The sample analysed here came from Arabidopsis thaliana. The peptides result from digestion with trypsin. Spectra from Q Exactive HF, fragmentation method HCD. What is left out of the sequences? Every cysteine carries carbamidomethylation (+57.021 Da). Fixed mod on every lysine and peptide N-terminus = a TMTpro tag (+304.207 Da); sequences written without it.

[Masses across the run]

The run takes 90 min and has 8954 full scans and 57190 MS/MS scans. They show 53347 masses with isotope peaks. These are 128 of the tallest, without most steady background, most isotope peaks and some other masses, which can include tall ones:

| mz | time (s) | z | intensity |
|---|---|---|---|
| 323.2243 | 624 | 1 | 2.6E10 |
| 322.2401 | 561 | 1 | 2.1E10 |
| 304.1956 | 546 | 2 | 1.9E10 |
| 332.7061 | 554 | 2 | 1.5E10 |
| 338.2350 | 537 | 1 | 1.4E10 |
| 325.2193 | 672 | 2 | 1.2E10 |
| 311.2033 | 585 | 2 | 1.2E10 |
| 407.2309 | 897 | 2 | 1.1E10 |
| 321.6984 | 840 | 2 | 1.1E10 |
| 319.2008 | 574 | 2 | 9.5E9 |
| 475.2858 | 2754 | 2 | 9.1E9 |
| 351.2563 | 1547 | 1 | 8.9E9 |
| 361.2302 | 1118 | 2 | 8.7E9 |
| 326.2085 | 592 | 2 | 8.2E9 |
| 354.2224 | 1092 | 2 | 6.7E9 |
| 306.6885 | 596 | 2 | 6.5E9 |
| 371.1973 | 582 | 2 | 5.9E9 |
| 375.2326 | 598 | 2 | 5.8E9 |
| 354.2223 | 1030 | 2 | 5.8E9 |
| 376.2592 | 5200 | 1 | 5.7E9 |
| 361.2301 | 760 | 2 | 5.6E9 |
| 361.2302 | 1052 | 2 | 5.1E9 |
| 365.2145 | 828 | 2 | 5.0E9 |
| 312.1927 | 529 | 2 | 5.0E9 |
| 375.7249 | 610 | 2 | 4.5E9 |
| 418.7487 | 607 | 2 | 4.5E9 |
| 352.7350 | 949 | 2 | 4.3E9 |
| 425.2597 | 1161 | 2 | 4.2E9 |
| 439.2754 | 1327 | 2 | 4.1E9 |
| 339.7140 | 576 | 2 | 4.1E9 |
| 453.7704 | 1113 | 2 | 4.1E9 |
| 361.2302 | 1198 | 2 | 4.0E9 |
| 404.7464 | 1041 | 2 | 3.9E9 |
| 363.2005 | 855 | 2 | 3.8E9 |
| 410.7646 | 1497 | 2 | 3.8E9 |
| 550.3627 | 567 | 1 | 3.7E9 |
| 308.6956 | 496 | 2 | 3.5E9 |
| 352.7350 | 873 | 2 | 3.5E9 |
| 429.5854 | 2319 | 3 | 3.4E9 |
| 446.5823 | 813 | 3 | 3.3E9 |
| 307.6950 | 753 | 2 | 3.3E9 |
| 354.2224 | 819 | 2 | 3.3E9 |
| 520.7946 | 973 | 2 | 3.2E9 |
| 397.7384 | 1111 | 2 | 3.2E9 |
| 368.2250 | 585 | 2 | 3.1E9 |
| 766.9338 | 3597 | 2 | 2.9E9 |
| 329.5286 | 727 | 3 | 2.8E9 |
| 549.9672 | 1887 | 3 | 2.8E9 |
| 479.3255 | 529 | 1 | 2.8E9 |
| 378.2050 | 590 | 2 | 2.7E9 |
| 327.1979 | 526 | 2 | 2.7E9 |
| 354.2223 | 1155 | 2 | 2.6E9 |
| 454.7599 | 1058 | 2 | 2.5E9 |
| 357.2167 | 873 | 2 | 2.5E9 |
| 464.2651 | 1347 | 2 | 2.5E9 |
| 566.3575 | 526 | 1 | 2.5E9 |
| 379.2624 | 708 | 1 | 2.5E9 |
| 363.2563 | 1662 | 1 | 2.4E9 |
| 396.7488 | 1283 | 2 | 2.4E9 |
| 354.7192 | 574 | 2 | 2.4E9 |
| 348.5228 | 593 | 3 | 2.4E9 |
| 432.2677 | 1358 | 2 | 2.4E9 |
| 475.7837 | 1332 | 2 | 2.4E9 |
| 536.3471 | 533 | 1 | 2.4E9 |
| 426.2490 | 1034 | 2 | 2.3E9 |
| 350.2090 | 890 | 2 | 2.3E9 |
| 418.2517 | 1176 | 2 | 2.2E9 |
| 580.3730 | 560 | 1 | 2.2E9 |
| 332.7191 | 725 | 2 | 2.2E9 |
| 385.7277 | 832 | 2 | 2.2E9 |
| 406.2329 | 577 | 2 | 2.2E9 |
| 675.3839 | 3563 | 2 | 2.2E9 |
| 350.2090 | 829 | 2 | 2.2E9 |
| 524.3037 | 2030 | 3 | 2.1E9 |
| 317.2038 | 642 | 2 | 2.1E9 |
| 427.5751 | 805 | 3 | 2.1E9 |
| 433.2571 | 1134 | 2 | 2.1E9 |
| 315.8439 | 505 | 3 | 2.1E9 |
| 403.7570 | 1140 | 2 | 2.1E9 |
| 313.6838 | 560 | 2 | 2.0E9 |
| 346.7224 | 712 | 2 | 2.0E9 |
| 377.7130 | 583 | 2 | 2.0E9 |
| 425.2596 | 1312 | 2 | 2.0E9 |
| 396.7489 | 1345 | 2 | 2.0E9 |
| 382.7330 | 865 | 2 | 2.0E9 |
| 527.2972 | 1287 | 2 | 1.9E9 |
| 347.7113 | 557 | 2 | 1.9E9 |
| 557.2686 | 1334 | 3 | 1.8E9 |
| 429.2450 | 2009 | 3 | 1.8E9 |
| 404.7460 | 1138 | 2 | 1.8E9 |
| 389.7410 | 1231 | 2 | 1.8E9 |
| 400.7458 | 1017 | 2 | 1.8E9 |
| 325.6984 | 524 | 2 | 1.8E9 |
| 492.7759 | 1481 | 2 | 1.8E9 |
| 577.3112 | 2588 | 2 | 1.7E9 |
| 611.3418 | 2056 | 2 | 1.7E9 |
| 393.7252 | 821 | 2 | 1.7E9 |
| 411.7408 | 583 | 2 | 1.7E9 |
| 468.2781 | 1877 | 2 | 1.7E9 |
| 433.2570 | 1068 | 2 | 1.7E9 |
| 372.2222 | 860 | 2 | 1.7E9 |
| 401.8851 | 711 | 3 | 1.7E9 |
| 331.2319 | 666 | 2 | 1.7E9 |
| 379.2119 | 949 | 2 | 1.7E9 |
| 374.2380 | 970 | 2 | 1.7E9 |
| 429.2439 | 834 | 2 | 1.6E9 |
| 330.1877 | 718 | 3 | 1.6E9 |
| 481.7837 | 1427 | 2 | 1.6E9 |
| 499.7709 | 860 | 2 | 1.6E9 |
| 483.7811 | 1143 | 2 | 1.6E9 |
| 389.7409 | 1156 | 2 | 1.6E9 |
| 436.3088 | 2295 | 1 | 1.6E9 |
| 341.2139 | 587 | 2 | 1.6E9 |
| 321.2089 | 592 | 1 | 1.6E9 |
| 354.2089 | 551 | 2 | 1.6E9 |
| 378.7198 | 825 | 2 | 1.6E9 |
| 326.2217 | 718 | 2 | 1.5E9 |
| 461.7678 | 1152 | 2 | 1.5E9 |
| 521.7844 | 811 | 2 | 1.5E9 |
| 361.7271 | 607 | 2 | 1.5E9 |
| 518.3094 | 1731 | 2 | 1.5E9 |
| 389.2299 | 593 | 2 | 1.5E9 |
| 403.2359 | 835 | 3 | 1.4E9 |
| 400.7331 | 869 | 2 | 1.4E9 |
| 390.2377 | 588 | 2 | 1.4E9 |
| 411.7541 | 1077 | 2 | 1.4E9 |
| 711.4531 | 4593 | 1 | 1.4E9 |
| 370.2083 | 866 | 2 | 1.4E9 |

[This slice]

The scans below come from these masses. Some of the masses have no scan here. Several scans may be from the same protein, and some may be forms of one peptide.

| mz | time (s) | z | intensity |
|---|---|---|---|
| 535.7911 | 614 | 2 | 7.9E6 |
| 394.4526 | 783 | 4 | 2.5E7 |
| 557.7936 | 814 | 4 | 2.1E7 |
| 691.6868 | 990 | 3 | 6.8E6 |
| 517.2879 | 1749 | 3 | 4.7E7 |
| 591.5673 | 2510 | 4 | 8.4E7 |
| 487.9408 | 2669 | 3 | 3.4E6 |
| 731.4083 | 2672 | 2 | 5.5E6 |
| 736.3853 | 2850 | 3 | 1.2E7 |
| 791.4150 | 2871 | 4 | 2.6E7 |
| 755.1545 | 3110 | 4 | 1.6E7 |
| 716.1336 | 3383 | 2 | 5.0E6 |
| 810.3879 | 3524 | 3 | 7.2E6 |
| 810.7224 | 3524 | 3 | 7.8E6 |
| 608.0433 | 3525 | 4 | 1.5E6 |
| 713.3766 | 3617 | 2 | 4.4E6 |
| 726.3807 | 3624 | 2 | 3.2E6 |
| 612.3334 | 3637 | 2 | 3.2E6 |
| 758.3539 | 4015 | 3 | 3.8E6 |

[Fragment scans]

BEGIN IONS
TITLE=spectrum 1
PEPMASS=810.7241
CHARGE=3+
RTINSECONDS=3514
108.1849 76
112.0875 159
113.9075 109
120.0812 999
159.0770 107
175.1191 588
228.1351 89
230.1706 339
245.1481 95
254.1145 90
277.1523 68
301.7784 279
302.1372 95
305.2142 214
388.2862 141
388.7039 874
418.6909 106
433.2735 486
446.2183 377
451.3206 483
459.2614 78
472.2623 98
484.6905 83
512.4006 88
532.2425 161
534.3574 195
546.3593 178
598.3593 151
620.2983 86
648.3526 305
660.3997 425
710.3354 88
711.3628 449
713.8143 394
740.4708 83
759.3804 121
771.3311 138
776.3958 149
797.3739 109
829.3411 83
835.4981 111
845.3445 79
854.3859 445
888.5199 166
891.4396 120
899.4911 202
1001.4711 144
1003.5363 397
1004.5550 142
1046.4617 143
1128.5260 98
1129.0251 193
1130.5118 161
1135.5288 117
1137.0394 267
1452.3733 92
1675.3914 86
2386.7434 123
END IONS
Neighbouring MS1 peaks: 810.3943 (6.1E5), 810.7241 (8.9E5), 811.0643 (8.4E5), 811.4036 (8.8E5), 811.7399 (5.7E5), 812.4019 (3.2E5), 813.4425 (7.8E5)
Sequences that fit:
#1 QLNLDDFSEGDDSAESARR picked at isotope +1 [secure, 99%]
Annotated peaks: Imm-R-NH3 at 112.0875 | Imm-F at 120.0812 | int SA at 159.0770 | y1 at 175.1191 | int LN at 228.1351 | y4++ at 245.1481 | whole tag at 305.2142 | y7++ at 388.7039 | b1 at 433.2735 | y8++ at 446.2183 | y4-NH3 at 472.2623 | y10++ at 532.2425 | b2 at 546.3593 | b3 at 660.3997 | y13++ at 713.8143 | y7-NH3 at 759.3804 | y14++ at 771.3311 | y7 at 776.3958 | b5 at 888.5199 | y8 at 891.4396 | b6 at 1003.5363 | y10-NH3 at 1046.4617

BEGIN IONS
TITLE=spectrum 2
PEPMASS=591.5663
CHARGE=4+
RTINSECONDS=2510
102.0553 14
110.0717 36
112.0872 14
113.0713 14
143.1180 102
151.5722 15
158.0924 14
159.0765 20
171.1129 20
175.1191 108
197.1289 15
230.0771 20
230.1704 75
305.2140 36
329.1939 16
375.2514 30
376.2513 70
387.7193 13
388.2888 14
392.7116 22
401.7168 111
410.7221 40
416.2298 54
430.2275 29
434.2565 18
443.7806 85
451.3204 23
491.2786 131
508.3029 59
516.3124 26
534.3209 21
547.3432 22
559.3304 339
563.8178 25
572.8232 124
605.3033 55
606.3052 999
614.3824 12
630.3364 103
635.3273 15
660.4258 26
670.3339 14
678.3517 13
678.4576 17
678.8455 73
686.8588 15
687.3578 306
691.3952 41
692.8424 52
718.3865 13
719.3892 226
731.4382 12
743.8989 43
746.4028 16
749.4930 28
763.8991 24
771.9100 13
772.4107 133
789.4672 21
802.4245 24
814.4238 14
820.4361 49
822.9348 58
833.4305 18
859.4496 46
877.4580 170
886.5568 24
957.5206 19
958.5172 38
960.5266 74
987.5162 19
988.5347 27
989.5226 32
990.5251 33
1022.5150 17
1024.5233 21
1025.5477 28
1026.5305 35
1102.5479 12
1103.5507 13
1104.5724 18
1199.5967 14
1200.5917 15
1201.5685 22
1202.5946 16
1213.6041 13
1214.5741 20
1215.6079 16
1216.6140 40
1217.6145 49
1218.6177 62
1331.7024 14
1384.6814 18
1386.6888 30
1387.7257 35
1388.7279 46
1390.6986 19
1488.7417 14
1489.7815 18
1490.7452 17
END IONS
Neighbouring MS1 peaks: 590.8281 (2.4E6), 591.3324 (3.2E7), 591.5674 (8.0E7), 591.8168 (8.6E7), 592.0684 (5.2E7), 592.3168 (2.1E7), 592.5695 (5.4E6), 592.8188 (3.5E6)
Sequences that fit:
#1 ADDLTGINDEEHAAKR [secure, 99%]
Annotated peaks: Imm-E at 102.0553 | Imm-H at 110.0717 | Imm-R-NH3 at 112.0872 | int GI-CO at 143.1180 | y1-NH3 at 158.0924 | int TG at 159.0765 | int GI at 171.1129 | y1 at 175.1191 | int ND at 230.0771 | whole tag at 305.2140 | y4++ at 375.2514 | b1 at 376.2513 | y5++ at 443.7806 | b2 at 491.2786 | y6++ at 508.3029 | y7-H2O++ at 563.8178 | y7++ at 572.8232 | b3 at 606.3052 | y8++ at 630.3364 | y9-H2O++ at 678.3517 | y3 at 678.4576 | y9-NH3++ at 678.8455 | y9++ at 687.3578 | a4 at 691.3952 | b4 at 719.3892 | y10++ at 743.8989 | y4 at 749.4930 | y11-NH3++ at 763.8991 | y11++ at 772.4107 | b5-H2O at 802.4245 | y12-NH3++ at 814.4238 | b5 at 820.4361 | y12++ at 822.9348 | b6-H2O at 859.4496 | b6 at 877.4580 | y5 at 886.5568 | b9-NH3 at 1202.5946

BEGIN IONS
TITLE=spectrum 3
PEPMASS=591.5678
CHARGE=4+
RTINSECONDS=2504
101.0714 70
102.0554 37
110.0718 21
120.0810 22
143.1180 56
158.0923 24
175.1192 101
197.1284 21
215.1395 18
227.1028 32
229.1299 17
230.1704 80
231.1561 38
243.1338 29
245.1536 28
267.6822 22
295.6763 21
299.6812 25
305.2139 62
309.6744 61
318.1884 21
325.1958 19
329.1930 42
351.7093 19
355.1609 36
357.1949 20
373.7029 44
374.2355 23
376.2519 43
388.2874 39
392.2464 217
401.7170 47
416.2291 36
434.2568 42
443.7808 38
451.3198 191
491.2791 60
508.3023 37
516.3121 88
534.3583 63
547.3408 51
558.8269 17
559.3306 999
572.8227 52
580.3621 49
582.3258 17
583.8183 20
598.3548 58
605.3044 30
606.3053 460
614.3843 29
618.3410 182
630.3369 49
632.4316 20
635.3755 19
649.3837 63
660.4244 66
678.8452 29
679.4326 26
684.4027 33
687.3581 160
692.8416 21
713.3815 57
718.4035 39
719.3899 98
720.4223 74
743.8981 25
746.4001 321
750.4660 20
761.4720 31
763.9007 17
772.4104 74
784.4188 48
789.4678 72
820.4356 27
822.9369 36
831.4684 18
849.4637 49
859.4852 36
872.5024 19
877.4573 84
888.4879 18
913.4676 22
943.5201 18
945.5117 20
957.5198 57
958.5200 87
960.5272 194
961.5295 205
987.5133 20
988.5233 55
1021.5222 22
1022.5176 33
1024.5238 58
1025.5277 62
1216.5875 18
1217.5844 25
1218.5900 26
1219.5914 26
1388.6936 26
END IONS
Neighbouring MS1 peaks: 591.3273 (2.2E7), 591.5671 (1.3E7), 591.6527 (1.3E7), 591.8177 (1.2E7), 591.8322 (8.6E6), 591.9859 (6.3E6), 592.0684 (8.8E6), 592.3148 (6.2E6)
The same precursor as scan 2 and at about the same time. Shared peaks include that scan's y5++, y6++, y7++, y8++, y9++, y10++, y11++ and y12++.
Sequences that fit:
#1 ADDLTGINDEEHAAKR [secure, 99%]
Annotated peaks: Imm-E at 102.0554 | Imm-H at 110.0718 | y1-NH3 at 158.0923 | y1 at 175.1192 | whole tag at 305.2139 | b1 at 376.2519 | y5++ at 443.7808 | b2 at 491.2791 | y6++ at 508.3023 | y7++ at 572.8227 | b3 at 606.3053 | y8++ at 630.3369 | y9-NH3++ at 678.8452 | y9++ at 687.3581 | b4 at 719.3899 | y10++ at 743.8981 | y11-NH3++ at 763.9007 | y11++ at 772.4104 | b5 at 820.4356 | y12++ at 822.9369 | a6 at 849.4637 | b6 at 877.4573

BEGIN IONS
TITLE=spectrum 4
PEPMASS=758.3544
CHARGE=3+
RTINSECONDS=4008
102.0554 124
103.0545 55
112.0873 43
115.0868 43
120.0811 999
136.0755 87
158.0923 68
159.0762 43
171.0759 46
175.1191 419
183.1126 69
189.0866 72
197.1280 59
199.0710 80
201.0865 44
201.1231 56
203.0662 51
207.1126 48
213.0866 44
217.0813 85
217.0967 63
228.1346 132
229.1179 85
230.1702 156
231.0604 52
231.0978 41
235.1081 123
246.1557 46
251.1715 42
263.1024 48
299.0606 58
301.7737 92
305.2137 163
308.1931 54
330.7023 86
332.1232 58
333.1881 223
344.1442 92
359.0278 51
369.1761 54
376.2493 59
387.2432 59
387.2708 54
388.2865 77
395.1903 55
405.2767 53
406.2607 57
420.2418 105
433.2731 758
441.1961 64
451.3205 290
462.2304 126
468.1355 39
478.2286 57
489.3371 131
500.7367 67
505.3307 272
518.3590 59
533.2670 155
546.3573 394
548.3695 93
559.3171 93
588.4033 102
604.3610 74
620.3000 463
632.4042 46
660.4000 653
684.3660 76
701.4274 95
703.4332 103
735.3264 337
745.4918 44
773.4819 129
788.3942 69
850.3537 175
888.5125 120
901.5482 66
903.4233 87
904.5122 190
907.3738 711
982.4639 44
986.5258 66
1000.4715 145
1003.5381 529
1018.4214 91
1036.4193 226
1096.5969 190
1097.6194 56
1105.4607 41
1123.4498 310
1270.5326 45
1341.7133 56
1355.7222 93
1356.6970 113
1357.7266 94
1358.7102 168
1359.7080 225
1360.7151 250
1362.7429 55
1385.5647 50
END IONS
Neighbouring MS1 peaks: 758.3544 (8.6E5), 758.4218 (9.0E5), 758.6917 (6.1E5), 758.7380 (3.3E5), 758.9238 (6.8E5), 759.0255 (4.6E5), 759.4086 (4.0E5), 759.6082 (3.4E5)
Sequences that fit:
#1 QLNLDDFSEGDDSAESAR [secure, 99%]
Annotated peaks: Imm-E at 102.0554 | Imm-R-NH3 at 112.0873 | Imm-F at 120.0811 | y1-NH3 at 158.0923 | int SA at 159.0762 | y1 at 175.1191 | int SE-CO at 189.0866 | int SE-H2O at 199.0710 | int AE at 201.0865 | int LD-CO at 201.1231 | int DS at 203.0662 | int FS-CO at 207.1126 | int SE at 217.0813 | int FS-H2O at 217.0967 | int LN at 228.1346 | int LD at 229.1179 | int DD at 231.0604 | int FS at 235.1081 | y2 at 246.1557 | int DF at 263.1024 | whole tag at 305.2137 | y3 at 333.1881 | int LDD at 344.1442 | a1 at 405.2767 | b1 at 433.2731 | y4 at 462.2304 | a2 at 518.3590 | y5 at 533.2670 | b2 at 546.3573 | y6 at 620.3000 | a3 at 632.4042 | b3 at 660.4000 | y7 at 735.3264 | a4 at 745.4918 | b4 at 773.4819 | y8 at 850.3537 | b5 at 888.5125 | y9 at 907.3738 | b6 at 1003.5381 | y10 at 1036.4193 | y11 at 1123.4498

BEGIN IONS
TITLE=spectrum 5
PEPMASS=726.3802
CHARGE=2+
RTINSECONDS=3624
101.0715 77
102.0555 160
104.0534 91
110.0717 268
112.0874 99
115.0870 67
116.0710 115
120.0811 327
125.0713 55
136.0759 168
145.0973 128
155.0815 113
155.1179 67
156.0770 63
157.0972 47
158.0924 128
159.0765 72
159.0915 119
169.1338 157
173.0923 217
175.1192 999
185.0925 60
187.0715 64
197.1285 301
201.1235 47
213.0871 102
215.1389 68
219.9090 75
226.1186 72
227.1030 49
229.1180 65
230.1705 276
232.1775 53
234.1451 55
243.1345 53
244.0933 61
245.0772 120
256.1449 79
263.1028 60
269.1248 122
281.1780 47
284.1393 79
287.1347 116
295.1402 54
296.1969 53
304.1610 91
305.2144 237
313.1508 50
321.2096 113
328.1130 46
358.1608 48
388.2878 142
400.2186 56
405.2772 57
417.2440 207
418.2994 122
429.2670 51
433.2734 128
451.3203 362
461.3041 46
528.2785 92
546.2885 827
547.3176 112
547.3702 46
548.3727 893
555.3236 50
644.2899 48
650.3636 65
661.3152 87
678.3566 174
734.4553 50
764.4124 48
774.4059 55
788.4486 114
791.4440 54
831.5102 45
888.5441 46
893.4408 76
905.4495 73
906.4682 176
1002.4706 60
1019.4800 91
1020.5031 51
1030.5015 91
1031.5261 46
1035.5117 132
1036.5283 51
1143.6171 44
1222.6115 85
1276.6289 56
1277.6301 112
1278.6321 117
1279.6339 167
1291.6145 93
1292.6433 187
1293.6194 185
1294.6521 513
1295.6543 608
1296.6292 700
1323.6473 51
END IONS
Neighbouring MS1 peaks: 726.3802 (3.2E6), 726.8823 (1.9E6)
Sequences that fit:
#1 QNMLDEIER [secure, 99%]
Annotated peaks: Imm-Q at 101.0715 | Imm-E at 102.0555 | Imm-M at 104.0534 | Imm-R-NH3 at 112.0874 | y1-NH3 at 158.0924 | y1 at 175.1192 | y2-NH3 at 287.1347 | y2 at 304.1610 | whole tag at 305.2144 | int LDE at 358.1608 | y3-NH3 at 400.2186 | a1 at 405.2772 | y3 at 417.2440 | b1 at 433.2734 | y4-H2O at 528.2785 | y4 at 546.2885 | b2 at 547.3176 | y5-NH3 at 644.2899 | a3 at 650.3636 | y5 at 661.3152 | b3 at 678.3566 | y6 at 774.4059 | b4 at 791.4440 | y7 at 905.4495 | b5 at 906.4682 | y8-NH3 at 1002.4706 | y8 at 1019.4800 | b6 at 1035.5117 | b8 at 1277.6301 | b8 13C at 1278.6321 | b8 13C2 at 1279.6339

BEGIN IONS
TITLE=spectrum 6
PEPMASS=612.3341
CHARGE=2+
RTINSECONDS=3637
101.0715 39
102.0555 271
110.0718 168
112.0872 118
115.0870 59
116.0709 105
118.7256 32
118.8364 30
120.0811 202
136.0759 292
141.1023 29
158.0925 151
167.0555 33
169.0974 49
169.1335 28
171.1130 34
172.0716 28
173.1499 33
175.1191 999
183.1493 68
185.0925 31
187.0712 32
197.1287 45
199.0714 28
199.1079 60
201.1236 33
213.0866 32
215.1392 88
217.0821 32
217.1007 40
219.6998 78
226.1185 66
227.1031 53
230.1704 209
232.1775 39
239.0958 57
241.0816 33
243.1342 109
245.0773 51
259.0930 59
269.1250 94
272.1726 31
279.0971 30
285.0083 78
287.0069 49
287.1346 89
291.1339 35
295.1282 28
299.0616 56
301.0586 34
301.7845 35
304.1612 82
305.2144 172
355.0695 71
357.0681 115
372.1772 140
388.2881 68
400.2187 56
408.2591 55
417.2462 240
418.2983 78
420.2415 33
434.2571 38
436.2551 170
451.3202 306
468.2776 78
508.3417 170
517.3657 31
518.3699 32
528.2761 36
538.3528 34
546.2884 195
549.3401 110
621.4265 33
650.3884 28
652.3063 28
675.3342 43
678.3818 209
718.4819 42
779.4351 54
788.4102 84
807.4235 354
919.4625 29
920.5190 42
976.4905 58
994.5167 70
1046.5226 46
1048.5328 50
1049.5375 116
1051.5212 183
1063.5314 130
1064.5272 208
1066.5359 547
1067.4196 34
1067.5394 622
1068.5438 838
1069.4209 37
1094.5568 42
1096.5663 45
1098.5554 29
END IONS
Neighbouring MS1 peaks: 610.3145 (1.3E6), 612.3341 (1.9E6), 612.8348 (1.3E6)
Sequences that fit:
#1 MLEEIER [secure, 99%]
Annotated peaks: Imm-E at 102.0555 | Imm-R-NH3 at 112.0872 | y1-NH3 at 158.0925 | y1 at 175.1191 | y2-NH3 at 287.1346 | y2 at 304.1612 | whole tag at 305.2144 | int LEE at 372.1772 | y3-NH3 at 400.2187 | a1 at 408.2591 | y3 at 417.2462 | b1 at 436.2551 | y4-H2O at 528.2761 | y4 at 546.2884 | b2 at 549.3401 | a3 at 650.3884 | y5 at 675.3342 | b3 at 678.3818 | a4 at 779.4351 | y6 at 788.4102 | b4 at 807.4235

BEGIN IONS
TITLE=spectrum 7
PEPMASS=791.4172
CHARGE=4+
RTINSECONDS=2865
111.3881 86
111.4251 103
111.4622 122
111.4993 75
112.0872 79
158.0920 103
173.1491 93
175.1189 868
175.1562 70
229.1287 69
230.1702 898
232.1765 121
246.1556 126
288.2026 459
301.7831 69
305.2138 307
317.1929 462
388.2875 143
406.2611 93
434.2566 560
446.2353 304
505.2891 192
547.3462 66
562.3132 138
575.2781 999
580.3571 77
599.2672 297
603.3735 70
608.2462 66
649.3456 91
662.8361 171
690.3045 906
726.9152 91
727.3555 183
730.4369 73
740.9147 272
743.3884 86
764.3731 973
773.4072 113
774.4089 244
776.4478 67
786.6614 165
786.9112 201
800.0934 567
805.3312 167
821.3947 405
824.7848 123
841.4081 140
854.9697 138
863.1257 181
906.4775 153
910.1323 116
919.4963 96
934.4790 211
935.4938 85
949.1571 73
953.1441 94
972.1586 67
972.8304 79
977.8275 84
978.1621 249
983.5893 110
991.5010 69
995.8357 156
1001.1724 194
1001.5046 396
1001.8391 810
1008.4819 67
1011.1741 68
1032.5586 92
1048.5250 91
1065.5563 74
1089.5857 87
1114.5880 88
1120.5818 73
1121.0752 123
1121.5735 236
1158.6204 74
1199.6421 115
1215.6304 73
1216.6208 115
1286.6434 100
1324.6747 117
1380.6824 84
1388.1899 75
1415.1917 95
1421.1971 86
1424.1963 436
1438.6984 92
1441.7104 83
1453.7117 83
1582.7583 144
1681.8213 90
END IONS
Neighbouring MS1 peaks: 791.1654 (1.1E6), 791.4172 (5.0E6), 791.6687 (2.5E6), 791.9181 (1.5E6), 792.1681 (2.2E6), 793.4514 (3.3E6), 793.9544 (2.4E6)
Sequences that fit:
#1 EAGSDGINKVEESKDDEEAAR picked at isotope +1 [secure, 99%]
Annotated peaks: Imm-R-NH3 at 112.0872 | y1-NH3 at 158.0920 | y1 at 175.1189 | y2-NH3 at 229.1287 | y2 at 246.1556 | whole tag at 305.2138 | y3 at 317.1929 | a1 at 406.2611 | b1 at 434.2566 | y4 at 446.2353 | b2 at 505.2891 | b3 at 562.3132 | y5 at 575.2781 | b4 at 649.3456 | y9++ at 662.8361 | y6 at 690.3045 | y10++ at 727.3555 | b9++ at 740.9147 | y14+++ at 743.3884 | b5 at 764.3731 | precursor-H2O++++ at 786.6614 | precursor-NH3++++ at 786.9112 | y16+++ at 800.0934 | y7 at 805.3312 | b6 at 821.3947 | b15+++ at 824.7848 | y12++ at 841.4081 | b11++ at 854.9697 | b16+++ at 863.1257 | y20+++ at 910.1323 | b12++ at 919.4963 | b7 at 934.4790 | b18+++ at 949.1571 | b19+++ at 972.8304 | b8 at 1048.5250 | y14++ at 1114.5880 | y16++ at 1199.6421 | y9 at 1324.6747 | y10 at 1453.7117 | y11 at 1582.7583 | y12 at 1681.8213

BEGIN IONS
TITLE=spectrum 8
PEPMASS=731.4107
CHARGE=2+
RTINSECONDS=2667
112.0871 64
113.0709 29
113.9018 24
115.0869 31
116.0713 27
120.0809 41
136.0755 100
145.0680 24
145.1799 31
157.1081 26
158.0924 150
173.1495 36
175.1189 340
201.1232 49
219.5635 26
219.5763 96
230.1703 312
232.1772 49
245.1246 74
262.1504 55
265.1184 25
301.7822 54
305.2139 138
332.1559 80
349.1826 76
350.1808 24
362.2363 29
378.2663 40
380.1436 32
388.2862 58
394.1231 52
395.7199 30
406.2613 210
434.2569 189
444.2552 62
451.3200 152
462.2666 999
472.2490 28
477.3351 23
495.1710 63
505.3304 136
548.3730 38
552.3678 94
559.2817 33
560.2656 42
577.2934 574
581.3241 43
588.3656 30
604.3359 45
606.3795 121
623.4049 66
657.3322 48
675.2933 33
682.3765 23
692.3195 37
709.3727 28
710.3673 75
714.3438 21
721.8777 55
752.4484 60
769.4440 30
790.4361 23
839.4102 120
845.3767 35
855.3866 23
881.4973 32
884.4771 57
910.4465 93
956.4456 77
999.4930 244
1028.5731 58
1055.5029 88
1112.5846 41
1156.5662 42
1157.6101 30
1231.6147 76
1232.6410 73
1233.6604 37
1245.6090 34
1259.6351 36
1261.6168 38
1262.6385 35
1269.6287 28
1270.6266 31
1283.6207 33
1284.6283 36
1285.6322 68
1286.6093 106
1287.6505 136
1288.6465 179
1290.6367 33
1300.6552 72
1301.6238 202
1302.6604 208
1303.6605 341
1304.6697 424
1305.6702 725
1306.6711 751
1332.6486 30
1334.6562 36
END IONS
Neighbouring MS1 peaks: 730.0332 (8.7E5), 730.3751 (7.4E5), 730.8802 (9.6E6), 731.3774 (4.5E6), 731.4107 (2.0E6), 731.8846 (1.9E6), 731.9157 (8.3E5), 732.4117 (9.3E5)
Sequences that fit:
#1 EFEEATK [probable, 90%]
Annotated peaks: Imm-F at 120.0809 | whole tag at 305.2139 | a1 at 406.2613 | b1 at 434.2569 | y1 at 451.3200 | y2 at 552.3678 | b2 at 581.3241 | y3-NH3 at 606.3795 | y3 at 623.4049 | a3 at 682.3765 | b3 at 710.3673 | y4 at 752.4484 | b4 at 839.4102 | y5 at 881.4973 | b5 at 910.4465
Further peaks fit a co-eluting peptide: TVTYDDLSSR (2+), giving y1 at 175.1189 | y2 at 262.1504 | y3 at 349.1826 | y4 at 462.2666 | b2 at 505.3304 | y5 at 577.2934 | y6 at 692.3195 | b4 at 769.4440 | y7 at 855.3866 | b6 at 999.4930 | y9 at 1055.5029 | b7 at 1112.5846

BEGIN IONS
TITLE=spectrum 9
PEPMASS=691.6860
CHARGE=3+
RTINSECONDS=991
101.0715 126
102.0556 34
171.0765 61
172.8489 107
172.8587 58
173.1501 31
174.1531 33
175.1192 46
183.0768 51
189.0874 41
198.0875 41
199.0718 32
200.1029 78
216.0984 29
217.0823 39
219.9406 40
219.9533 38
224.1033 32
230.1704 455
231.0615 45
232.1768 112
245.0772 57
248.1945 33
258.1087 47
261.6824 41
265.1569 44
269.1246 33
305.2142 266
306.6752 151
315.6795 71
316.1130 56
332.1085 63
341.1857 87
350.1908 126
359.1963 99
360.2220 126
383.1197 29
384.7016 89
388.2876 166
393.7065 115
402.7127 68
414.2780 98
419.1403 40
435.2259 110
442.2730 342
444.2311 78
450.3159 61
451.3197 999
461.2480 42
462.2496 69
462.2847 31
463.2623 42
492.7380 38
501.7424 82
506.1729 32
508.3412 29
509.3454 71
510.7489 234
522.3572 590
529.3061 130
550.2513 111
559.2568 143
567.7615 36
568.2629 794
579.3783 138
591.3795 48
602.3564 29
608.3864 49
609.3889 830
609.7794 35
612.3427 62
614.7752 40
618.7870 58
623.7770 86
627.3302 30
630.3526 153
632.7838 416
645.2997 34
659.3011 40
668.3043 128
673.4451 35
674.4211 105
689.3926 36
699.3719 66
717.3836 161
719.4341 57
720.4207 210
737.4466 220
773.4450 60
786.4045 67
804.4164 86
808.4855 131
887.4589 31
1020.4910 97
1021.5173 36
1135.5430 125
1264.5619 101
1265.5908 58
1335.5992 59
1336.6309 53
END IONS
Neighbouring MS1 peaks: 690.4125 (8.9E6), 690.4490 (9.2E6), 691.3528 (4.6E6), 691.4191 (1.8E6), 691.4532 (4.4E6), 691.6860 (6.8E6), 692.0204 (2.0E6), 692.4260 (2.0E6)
Sequences that fit:
#1 HSTSSTDDEAQSAK picked at isotope +1 [secure, 99%]
Annotated peaks: Imm-Q at 101.0715 | Imm-E at 102.0556 | int ST-H2O at 171.0765 | int ST at 189.0874 | int QS-H2O at 198.0875 | int TD-H2O at 199.0718 | int AQ at 200.1029 | int QS at 216.0984 | int TD at 217.0823 | int DD at 231.0615 | int DE at 245.0772 | y2++ at 261.6824 | b2++ at 265.1569 | whole tag at 305.2142 | b3-H2O++ at 306.6752 | b3++ at 315.6795 | int DEA at 316.1130 | int TDD at 332.1085 | b4-H2O++ at 350.1908 | b4++ at 359.1963 | y4-H2O++ at 360.2220 | b5-H2O++ at 393.7065 | b5++ at 402.7127 | a1 at 414.2780 | int STDD at 419.1403 | b1 at 442.2730 | b6-H2O++ at 444.2311 | y1 at 451.3197 | b7-H2O++ at 501.7424 | b7++ at 510.7489 | y2 at 522.3572 | b2 at 529.3061 | b8-H2O++ at 559.2568 | b8++ at 568.2629 | y3-H2O at 591.3795 | a3 at 602.3564 | y3 at 609.3889 | b3-H2O at 612.3427 | b9-H2O++ at 623.7770 | b3 at 630.3526 | b9++ at 632.7838 | b10-H2O++ at 659.3011 | b10++ at 668.3043 | a4 at 689.3926 | b4-H2O at 699.3719 | b4 at 717.3836 | y4-H2O at 719.4341 | y4-NH3 at 720.4207 | y4 at 737.4466 | b5-H2O at 786.4045 | b5 at 804.4164 | y5 at 808.4855 | b6-H2O at 887.4589 | b7 at 1020.4910 | b9 at 1264.5619 | b10 at 1335.5992

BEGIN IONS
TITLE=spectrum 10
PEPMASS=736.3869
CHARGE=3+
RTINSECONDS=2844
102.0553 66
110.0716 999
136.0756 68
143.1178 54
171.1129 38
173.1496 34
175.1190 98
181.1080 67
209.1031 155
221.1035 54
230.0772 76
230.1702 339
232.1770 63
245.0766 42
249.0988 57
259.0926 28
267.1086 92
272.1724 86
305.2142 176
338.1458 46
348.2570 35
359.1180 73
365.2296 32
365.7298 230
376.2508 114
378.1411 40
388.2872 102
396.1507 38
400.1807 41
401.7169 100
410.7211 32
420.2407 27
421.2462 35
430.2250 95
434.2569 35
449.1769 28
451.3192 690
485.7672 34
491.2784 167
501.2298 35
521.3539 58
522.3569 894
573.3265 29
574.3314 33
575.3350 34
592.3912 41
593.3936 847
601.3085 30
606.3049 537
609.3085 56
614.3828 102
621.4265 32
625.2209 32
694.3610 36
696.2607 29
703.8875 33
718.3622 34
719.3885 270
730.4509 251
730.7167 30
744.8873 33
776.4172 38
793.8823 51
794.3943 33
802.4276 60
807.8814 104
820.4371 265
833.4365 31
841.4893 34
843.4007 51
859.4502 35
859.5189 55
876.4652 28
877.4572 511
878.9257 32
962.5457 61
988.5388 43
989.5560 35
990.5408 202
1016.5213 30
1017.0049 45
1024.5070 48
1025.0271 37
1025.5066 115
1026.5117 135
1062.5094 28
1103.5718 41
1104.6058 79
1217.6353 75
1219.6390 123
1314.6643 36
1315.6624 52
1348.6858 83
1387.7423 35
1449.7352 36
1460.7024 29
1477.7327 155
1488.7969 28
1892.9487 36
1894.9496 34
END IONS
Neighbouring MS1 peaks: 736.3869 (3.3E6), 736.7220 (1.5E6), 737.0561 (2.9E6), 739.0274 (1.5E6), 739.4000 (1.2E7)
Against scan 2, this peptide measures about 156.10 Da lighter. The peaks in common include scan 2's b1, b2, b3, b4, b5 and b6. Moved by the same mass, divided by the ion's charge: that scan's y3 to 522.3569 (y2 here), y4 to 593.3936 (y3 here), y5 to 730.4509 (y4 here), y5++ to 365.7298 (y4++ here), y9++ to 609.3085 (y8++ here).
Sequences that fit:
#1 ADDLTGINDEEHAAK [secure, 99%]
Annotated peaks: Imm-E at 102.0553 | Imm-H at 110.0716 | int GI-CO at 143.1178 | int GI at 171.1129 | int HA-CO at 181.1080 | int HA at 209.1031 | int ND at 230.0772 | int DE at 245.0766 | int EH-H2O at 249.0988 | int EE at 259.0926 | int EH at 267.1086 | whole tag at 305.2142 | int EHA at 338.1458 | a1 at 348.2570 | int NDE at 359.1180 | y4++ at 365.7298 | b1 at 376.2508 | int EEH-H2O at 378.1411 | int EEH at 396.1507 | int GIND at 400.1807 | y5-H2O++ at 421.2462 | y1 at 451.3192 | y6-H2O++ at 485.7672 | b2 at 491.2784 | y2 at 522.3569 | y3 at 593.3936 | b3 at 606.3049 | y8++ at 609.3085 | y10++ at 694.3610 | b4 at 719.3885 | y4 at 730.4509 | precursor-NH3+++ at 730.7167 | y11++ at 744.8873 | b5-H2O at 802.4276 | b12++ at 807.8814 | b5 at 820.4371 | y5-H2O at 841.4893 | b13++ at 843.4007 | b6-H2O at 859.4502 | b6 at 877.4572 | b14++ at 878.9257 | a7 at 962.5457 | y6 at 988.5388 | b7 at 990.5408 | y7 at 1103.5718

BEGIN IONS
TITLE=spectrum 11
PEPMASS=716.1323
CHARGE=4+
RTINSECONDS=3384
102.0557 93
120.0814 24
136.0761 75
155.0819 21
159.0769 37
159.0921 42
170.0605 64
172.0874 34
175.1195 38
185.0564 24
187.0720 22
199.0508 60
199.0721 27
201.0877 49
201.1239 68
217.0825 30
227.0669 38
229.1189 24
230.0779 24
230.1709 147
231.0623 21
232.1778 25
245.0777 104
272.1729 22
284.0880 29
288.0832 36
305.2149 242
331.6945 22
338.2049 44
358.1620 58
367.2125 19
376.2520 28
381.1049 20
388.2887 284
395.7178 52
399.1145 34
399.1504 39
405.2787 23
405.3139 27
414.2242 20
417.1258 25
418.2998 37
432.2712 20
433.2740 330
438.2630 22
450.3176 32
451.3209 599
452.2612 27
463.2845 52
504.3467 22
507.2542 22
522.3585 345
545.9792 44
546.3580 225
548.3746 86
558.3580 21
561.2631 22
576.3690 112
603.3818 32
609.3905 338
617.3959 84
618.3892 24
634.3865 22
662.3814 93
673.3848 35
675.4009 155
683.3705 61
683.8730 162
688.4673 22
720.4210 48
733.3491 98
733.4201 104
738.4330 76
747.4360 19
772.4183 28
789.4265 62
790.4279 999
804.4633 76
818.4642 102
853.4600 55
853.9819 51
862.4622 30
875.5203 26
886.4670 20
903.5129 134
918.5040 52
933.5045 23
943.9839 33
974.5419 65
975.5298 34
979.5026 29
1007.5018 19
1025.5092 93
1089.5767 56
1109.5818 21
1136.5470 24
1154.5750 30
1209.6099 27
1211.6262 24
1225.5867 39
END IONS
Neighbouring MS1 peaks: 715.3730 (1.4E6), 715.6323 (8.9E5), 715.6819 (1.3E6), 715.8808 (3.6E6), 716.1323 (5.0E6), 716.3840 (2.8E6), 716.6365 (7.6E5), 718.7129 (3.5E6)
Sequences that fit:
#1 QLEDIADNKAEGDDESAK picked at isotope +1 [secure, 99%]
Annotated peaks: Imm-E at 102.0557 | int SA at 159.0769 | int AD at 187.0720 | int ES-H2O at 199.0721 | int AE at 201.0877 | int DI-CO at 201.1239 | int ES at 217.0825 | int ED-H2O at 227.0669 | int DI at 229.1189 | int DN at 230.0779 | int DD at 231.0623 | int ED at 245.0777 | int GDD at 288.0832 | whole tag at 305.2149 | int LED at 358.1620 | a1 at 405.2787 | int EGDD at 417.1258 | b1 at 433.2740 | y1 at 451.3209 | y2-H2O at 504.3467 | y2 at 522.3585 | b2 at 546.3580 | y3 at 609.3905 | int NKA at 618.3892 | int DNK at 662.3814 | b3 at 675.4009 | y4-H2O at 720.4210 | int ADNK at 733.4201 | y4 at 738.4330 | int NKAE at 747.4360 | b4-H2O at 772.4183 | b4 at 790.4279 | b9++ at 818.4642 | y5 at 853.4600 | b10++ at 853.9819 | a5 at 875.5203 | y11++ at 886.4670 | b5 at 903.5129 | b11++ at 918.5040 | y12++ at 943.9839 | b6 at 974.5419 | y13++ at 979.5026 | y7-H2O at 1007.5018 | y7 at 1025.5092 | b7 at 1089.5767 | y8-H2O at 1136.5470 | y9 at 1225.5867

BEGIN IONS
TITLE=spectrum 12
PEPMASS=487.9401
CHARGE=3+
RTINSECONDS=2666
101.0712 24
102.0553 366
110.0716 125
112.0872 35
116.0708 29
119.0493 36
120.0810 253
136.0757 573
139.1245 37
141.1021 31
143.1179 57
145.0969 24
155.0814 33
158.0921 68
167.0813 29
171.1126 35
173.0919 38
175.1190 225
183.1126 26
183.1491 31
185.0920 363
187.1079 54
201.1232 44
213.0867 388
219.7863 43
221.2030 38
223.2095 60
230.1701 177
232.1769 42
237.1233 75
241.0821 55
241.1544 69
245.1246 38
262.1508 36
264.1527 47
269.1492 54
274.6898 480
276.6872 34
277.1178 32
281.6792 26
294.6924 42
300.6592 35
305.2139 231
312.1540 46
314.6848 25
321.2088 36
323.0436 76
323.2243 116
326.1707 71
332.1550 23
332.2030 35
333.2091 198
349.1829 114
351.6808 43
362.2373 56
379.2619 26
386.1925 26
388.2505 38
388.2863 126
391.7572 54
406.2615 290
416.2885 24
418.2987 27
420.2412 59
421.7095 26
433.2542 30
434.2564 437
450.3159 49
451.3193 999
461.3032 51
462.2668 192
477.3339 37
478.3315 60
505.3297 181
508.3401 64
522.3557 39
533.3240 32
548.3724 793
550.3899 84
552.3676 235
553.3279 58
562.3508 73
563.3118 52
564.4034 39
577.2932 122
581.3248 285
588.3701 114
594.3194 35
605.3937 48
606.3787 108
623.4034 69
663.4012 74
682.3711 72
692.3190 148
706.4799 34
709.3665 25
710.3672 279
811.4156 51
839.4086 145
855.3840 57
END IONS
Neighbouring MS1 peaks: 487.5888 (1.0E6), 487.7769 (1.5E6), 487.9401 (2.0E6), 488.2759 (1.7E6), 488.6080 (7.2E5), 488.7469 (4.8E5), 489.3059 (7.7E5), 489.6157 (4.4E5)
Same neutral mass as scan 8, in a different charge state and at about the same time. Recurring here: scan 8's b1, b2, b3, b4, y1, y2 and y3.
Sequences that fit:
#1 EFEEATK [secure, 98%]
Annotated peaks: Imm-E at 102.0553 | Imm-F at 120.0810 | y2++ at 276.6872 | whole tag at 305.2139 | a1 at 406.2615 | b1 at 434.2564 | y1 at 451.3193 | y2 at 552.3676 | a2 at 553.3279 | b2-H2O at 563.3118 | b2 at 581.3248 | y3-H2O at 605.3937 | y3-NH3 at 606.3787 | y3 at 623.4034 | a3 at 682.3711 | b3 at 710.3672 | a4 at 811.4156 | b4 at 839.4086
Further peaks fit a co-eluting peptide: TVTYDDLSSR (3+), giving y1 at 175.1190 | y2 at 262.1508 | y3 at 349.1829 | y4 at 462.2668 | b2 at 505.3297 | y5 at 577.2932 | y6 at 692.3190 | y7 at 855.3840

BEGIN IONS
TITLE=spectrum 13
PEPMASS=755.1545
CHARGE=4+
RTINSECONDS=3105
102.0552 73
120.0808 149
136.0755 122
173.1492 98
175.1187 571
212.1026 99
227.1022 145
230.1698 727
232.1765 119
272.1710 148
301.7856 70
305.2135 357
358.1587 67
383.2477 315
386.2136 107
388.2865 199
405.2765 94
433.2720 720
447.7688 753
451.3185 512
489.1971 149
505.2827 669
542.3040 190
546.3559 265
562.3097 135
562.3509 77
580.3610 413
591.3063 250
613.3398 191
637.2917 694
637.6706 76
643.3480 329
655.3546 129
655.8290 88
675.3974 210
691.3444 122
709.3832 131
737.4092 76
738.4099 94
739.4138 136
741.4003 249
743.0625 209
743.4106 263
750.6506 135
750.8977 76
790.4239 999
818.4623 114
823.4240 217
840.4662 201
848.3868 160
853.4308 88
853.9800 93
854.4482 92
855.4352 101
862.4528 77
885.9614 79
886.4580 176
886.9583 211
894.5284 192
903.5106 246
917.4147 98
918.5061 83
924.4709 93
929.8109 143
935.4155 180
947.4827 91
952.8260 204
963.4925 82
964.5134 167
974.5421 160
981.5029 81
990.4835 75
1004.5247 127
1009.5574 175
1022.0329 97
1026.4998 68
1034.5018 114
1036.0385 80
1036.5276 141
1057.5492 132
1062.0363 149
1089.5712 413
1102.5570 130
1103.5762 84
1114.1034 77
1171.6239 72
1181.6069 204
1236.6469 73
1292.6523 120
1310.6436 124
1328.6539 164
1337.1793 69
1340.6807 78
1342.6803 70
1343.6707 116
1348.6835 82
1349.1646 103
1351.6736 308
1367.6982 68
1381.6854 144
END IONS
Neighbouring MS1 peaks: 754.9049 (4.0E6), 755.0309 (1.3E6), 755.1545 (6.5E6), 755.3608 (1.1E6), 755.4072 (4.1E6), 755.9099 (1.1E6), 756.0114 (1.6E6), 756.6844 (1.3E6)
Sequences that fit:
#1 QLEDIADNKAEGDDESAKR picked at isotope +1 [secure, 99%]
Annotated peaks: Imm-E at 102.0552 | y1 at 175.1187 | whole tag at 305.2135 | int LED at 358.1587 | y4++ at 383.2477 | a1 at 405.2765 | b1 at 433.2720 | y5++ at 447.7688 | y6++ at 505.2827 | b2 at 546.3559 | y8++ at 591.3063 | y12+++ at 643.3480 | y9++ at 655.8290 | b3 at 675.3974 | y10++ at 691.3444 | y15+++ at 743.0625 | precursor-NH3++++ at 750.6506 | precursor-NH3++++ 13C at 750.8977 | b4 at 790.4239 | b9++ at 818.4623 | b10++ at 853.9800 | y5 at 894.5284 | b5 at 903.5106 | b11++ at 918.5061 | y12++ at 964.5134 | b6 at 974.5421 | b13++ at 1004.5247 | y6 at 1009.5574 | y13++ at 1022.0329 | y14++ at 1057.5492 | b14++ at 1062.0363 | b7 at 1089.5712 | y8 at 1181.6069 | y9 at 1310.6436 | y10 at 1381.6854

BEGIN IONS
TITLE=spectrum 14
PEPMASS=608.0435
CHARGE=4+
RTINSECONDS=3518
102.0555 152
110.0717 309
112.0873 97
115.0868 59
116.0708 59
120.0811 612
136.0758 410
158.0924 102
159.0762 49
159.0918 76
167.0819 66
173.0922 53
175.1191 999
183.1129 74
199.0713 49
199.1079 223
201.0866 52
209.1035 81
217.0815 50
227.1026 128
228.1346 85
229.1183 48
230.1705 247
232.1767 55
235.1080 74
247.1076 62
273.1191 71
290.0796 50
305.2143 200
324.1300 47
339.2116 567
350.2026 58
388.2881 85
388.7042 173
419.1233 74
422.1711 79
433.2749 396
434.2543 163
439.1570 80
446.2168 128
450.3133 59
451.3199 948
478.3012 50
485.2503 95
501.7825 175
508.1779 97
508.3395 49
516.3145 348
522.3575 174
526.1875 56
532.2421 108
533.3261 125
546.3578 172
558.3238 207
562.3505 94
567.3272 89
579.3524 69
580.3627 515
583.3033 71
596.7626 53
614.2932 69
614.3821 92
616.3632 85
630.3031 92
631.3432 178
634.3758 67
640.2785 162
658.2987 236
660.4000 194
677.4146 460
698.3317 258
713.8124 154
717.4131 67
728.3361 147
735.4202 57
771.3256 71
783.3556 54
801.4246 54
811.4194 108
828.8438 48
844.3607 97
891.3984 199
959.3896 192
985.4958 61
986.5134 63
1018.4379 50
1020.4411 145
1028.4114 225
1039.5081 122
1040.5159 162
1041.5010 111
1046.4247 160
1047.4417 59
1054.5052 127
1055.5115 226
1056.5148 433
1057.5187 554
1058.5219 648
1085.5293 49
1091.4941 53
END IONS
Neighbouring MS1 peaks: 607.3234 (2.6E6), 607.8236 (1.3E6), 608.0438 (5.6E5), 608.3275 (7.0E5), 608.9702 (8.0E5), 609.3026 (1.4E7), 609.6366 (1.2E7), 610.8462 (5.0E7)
Against scan 4, the neutral mass is about 156.10 Da heavier. The peaks in common include scan 4's b1, b2, b3 and y1.
Sequences that fit:
#1 QLNLDDFSEGDDSAESARR [secure, 99%]
Annotated peaks: Imm-E at 102.0555 | Imm-R-NH3 at 112.0873 | Imm-F at 120.0811 | y1-NH3 at 158.0924 | y1 at 175.1191 | whole tag at 305.2143 | y7++ at 388.7042 | b1 at 433.2749 | y8++ at 446.2168 | y10++ at 532.2421 | b2 at 546.3578 | y11++ at 596.7626 | y12++ at 640.2785 | b3 at 660.4000 | y13++ at 713.8124 | y14++ at 771.3256 | y15++ at 828.8438 | b6-NH3 at 986.5134

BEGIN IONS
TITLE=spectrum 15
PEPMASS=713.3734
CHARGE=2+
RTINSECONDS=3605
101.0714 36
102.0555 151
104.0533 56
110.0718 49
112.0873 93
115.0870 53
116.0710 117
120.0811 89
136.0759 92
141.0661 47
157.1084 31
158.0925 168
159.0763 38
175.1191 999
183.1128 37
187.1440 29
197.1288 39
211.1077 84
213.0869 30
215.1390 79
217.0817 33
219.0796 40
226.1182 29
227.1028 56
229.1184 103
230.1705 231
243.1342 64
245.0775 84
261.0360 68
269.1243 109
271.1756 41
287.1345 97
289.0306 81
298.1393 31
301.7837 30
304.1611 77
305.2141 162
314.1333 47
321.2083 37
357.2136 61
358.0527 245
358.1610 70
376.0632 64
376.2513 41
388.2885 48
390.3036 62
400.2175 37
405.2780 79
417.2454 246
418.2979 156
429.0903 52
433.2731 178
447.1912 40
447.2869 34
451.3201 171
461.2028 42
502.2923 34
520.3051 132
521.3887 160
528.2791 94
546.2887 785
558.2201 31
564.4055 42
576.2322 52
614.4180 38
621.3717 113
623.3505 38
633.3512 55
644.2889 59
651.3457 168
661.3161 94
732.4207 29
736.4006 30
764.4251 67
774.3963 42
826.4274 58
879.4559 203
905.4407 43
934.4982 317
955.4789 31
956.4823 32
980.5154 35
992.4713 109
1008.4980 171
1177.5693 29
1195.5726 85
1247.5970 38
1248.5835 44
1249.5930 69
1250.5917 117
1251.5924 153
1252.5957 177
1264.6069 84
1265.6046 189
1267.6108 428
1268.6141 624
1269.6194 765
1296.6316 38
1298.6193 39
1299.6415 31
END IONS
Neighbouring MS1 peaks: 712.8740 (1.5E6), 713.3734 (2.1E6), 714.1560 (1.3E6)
Sequences that fit:
#1 QSMLDEIER picked at isotope +1 [secure, 99%]
Annotated peaks: Imm-Q at 101.0714 | Imm-E at 102.0555 | Imm-M at 104.0533 | Imm-R-NH3 at 112.0873 | y1-H2O at 157.1084 | y1-NH3 at 158.0925 | y1 at 175.1191 | y2-NH3 at 287.1345 | y2 at 304.1611 | whole tag at 305.2141 | int LDE at 358.1610 | y3-NH3 at 400.2175 | a1 at 405.2780 | y3 at 417.2454 | b1 at 433.2731 | int SMLD at 447.1912 | b2-H2O at 502.2923 | b2 at 520.3051 | y4-H2O at 528.2791 | y4 at 546.2887 | a3 at 623.3505 | y5-NH3 at 644.2889 | b3 at 651.3457 | y5 at 661.3161 | b4 at 764.4251 | y6 at 774.3963 | b5 at 879.4559 | y7 at 905.4407 | y8 at 992.4713 | b6 at 1008.4980

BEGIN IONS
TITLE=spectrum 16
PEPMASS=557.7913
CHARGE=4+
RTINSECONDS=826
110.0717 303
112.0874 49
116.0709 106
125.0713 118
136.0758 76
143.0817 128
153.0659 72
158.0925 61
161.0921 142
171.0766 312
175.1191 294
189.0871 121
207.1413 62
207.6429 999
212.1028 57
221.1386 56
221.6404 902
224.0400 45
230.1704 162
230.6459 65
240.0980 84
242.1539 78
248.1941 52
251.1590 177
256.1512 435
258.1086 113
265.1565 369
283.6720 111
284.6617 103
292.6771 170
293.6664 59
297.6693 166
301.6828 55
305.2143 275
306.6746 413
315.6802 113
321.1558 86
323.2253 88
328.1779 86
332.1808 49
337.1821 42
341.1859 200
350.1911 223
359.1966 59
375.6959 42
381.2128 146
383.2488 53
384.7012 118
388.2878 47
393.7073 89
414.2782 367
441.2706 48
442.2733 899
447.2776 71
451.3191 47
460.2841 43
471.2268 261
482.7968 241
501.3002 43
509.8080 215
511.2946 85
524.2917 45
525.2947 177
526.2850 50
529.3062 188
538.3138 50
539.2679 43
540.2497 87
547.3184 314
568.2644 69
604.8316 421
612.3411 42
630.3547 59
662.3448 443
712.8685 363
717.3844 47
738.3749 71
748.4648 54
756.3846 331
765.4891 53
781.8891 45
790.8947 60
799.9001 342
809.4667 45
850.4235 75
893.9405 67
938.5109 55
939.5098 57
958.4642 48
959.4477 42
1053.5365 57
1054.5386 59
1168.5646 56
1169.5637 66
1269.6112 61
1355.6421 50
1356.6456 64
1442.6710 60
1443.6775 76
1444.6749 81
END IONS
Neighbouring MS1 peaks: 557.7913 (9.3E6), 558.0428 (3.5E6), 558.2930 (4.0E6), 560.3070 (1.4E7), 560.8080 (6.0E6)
Sequences that fit:
#1 HSTSSTDDEAQSAKR [secure, 99%]
Annotated peaks: Imm-H at 110.0717 | Imm-R-NH3 at 112.0874 | y1-NH3 at 158.0925 | int ST-CO at 161.0921 | int ST-H2O at 171.0766 | y1 at 175.1191 | int ST at 189.0871 | b1++ at 221.6404 | b2-H2O++ at 256.1512 | b2++ at 265.1565 | whole tag at 305.2143 | b3-H2O++ at 306.6746 | b3++ at 315.6802 | b4-H2O++ at 350.1911 | b4++ at 359.1966 | y4++ at 383.2488 | b5-H2O++ at 393.7073 | a1 at 414.2782 | b1 at 442.2733 | y5++ at 447.2776 | y6++ at 482.7968 | b2-H2O at 511.2946 | b2 at 529.3062 | y7-H2O++ at 538.3138 | y7++ at 547.3184 | b8++ at 568.2644 | y8++ at 604.8316 | b3-H2O at 612.3411 | b3 at 630.3547 | y9++ at 662.3448 | y10++ at 712.8685 | b4 at 717.3844 | y4-NH3 at 748.4648 | y11++ at 756.3846 | y4 at 765.4891 | y12-H2O++ at 790.8947 | y12++ at 799.9001 | y13++ at 850.4235 | y14++ at 893.9405

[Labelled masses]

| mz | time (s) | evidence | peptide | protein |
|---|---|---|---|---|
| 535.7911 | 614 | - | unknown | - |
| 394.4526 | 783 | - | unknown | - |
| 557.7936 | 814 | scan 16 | HSTSSTDDEAQSAKR | NAI2 |
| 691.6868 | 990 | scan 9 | HSTSSTDDEAQSAK picked at isotope +1 | NAI2 |
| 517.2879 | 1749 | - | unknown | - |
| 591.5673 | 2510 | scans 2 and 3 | ADDLTGINDEEHAAKR | NAI2 |
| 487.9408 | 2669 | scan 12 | EFEEATK | NAI2 |
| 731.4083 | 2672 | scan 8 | EFEEATK | NAI2 |
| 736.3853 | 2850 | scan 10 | ADDLTGINDEEHAAK | NAI2 |
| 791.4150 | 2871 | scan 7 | EAGSDGINKVEESKDDEEAAR picked at isotope +1 | NAI2 |
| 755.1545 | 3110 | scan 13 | QLEDIADNKAEGDDESAKR picked at isotope +1 | NAI2 |
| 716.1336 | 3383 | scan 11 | QLEDIADNKAEGDDESAK picked at isotope +1 | NAI2 |
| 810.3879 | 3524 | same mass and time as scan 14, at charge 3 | QLNLDDFSEGDDSAESARR | NAI2 |
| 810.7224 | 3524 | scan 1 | QLNLDDFSEGDDSAESARR picked at isotope +1 | NAI2 |
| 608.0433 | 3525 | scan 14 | QLNLDDFSEGDDSAESARR | NAI2 |
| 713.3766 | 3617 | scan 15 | QSMLDEIER picked at isotope +1 | NAI2 |
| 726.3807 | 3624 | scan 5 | QNMLDEIER | NAI2 |
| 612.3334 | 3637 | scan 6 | MLEEIER | NAI2 (or a close relative) |
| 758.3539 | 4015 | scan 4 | QLNLDDFSEGDDSAESAR | NAI2 |

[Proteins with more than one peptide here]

- Scans 1, 2, 3, 4, 5, 6, 7, 8, 9, 10, 11, 12, 13, 14, 15 and 16: 13 peptides of TSA1-like protein (NAI2, Q9LSB4). These scans cover residues 127-147, 187-195, 209-224, 227-240, 247-270, 322-340 and 360-378 of its 772 residues. 1 of the peptides could also come from a close relative.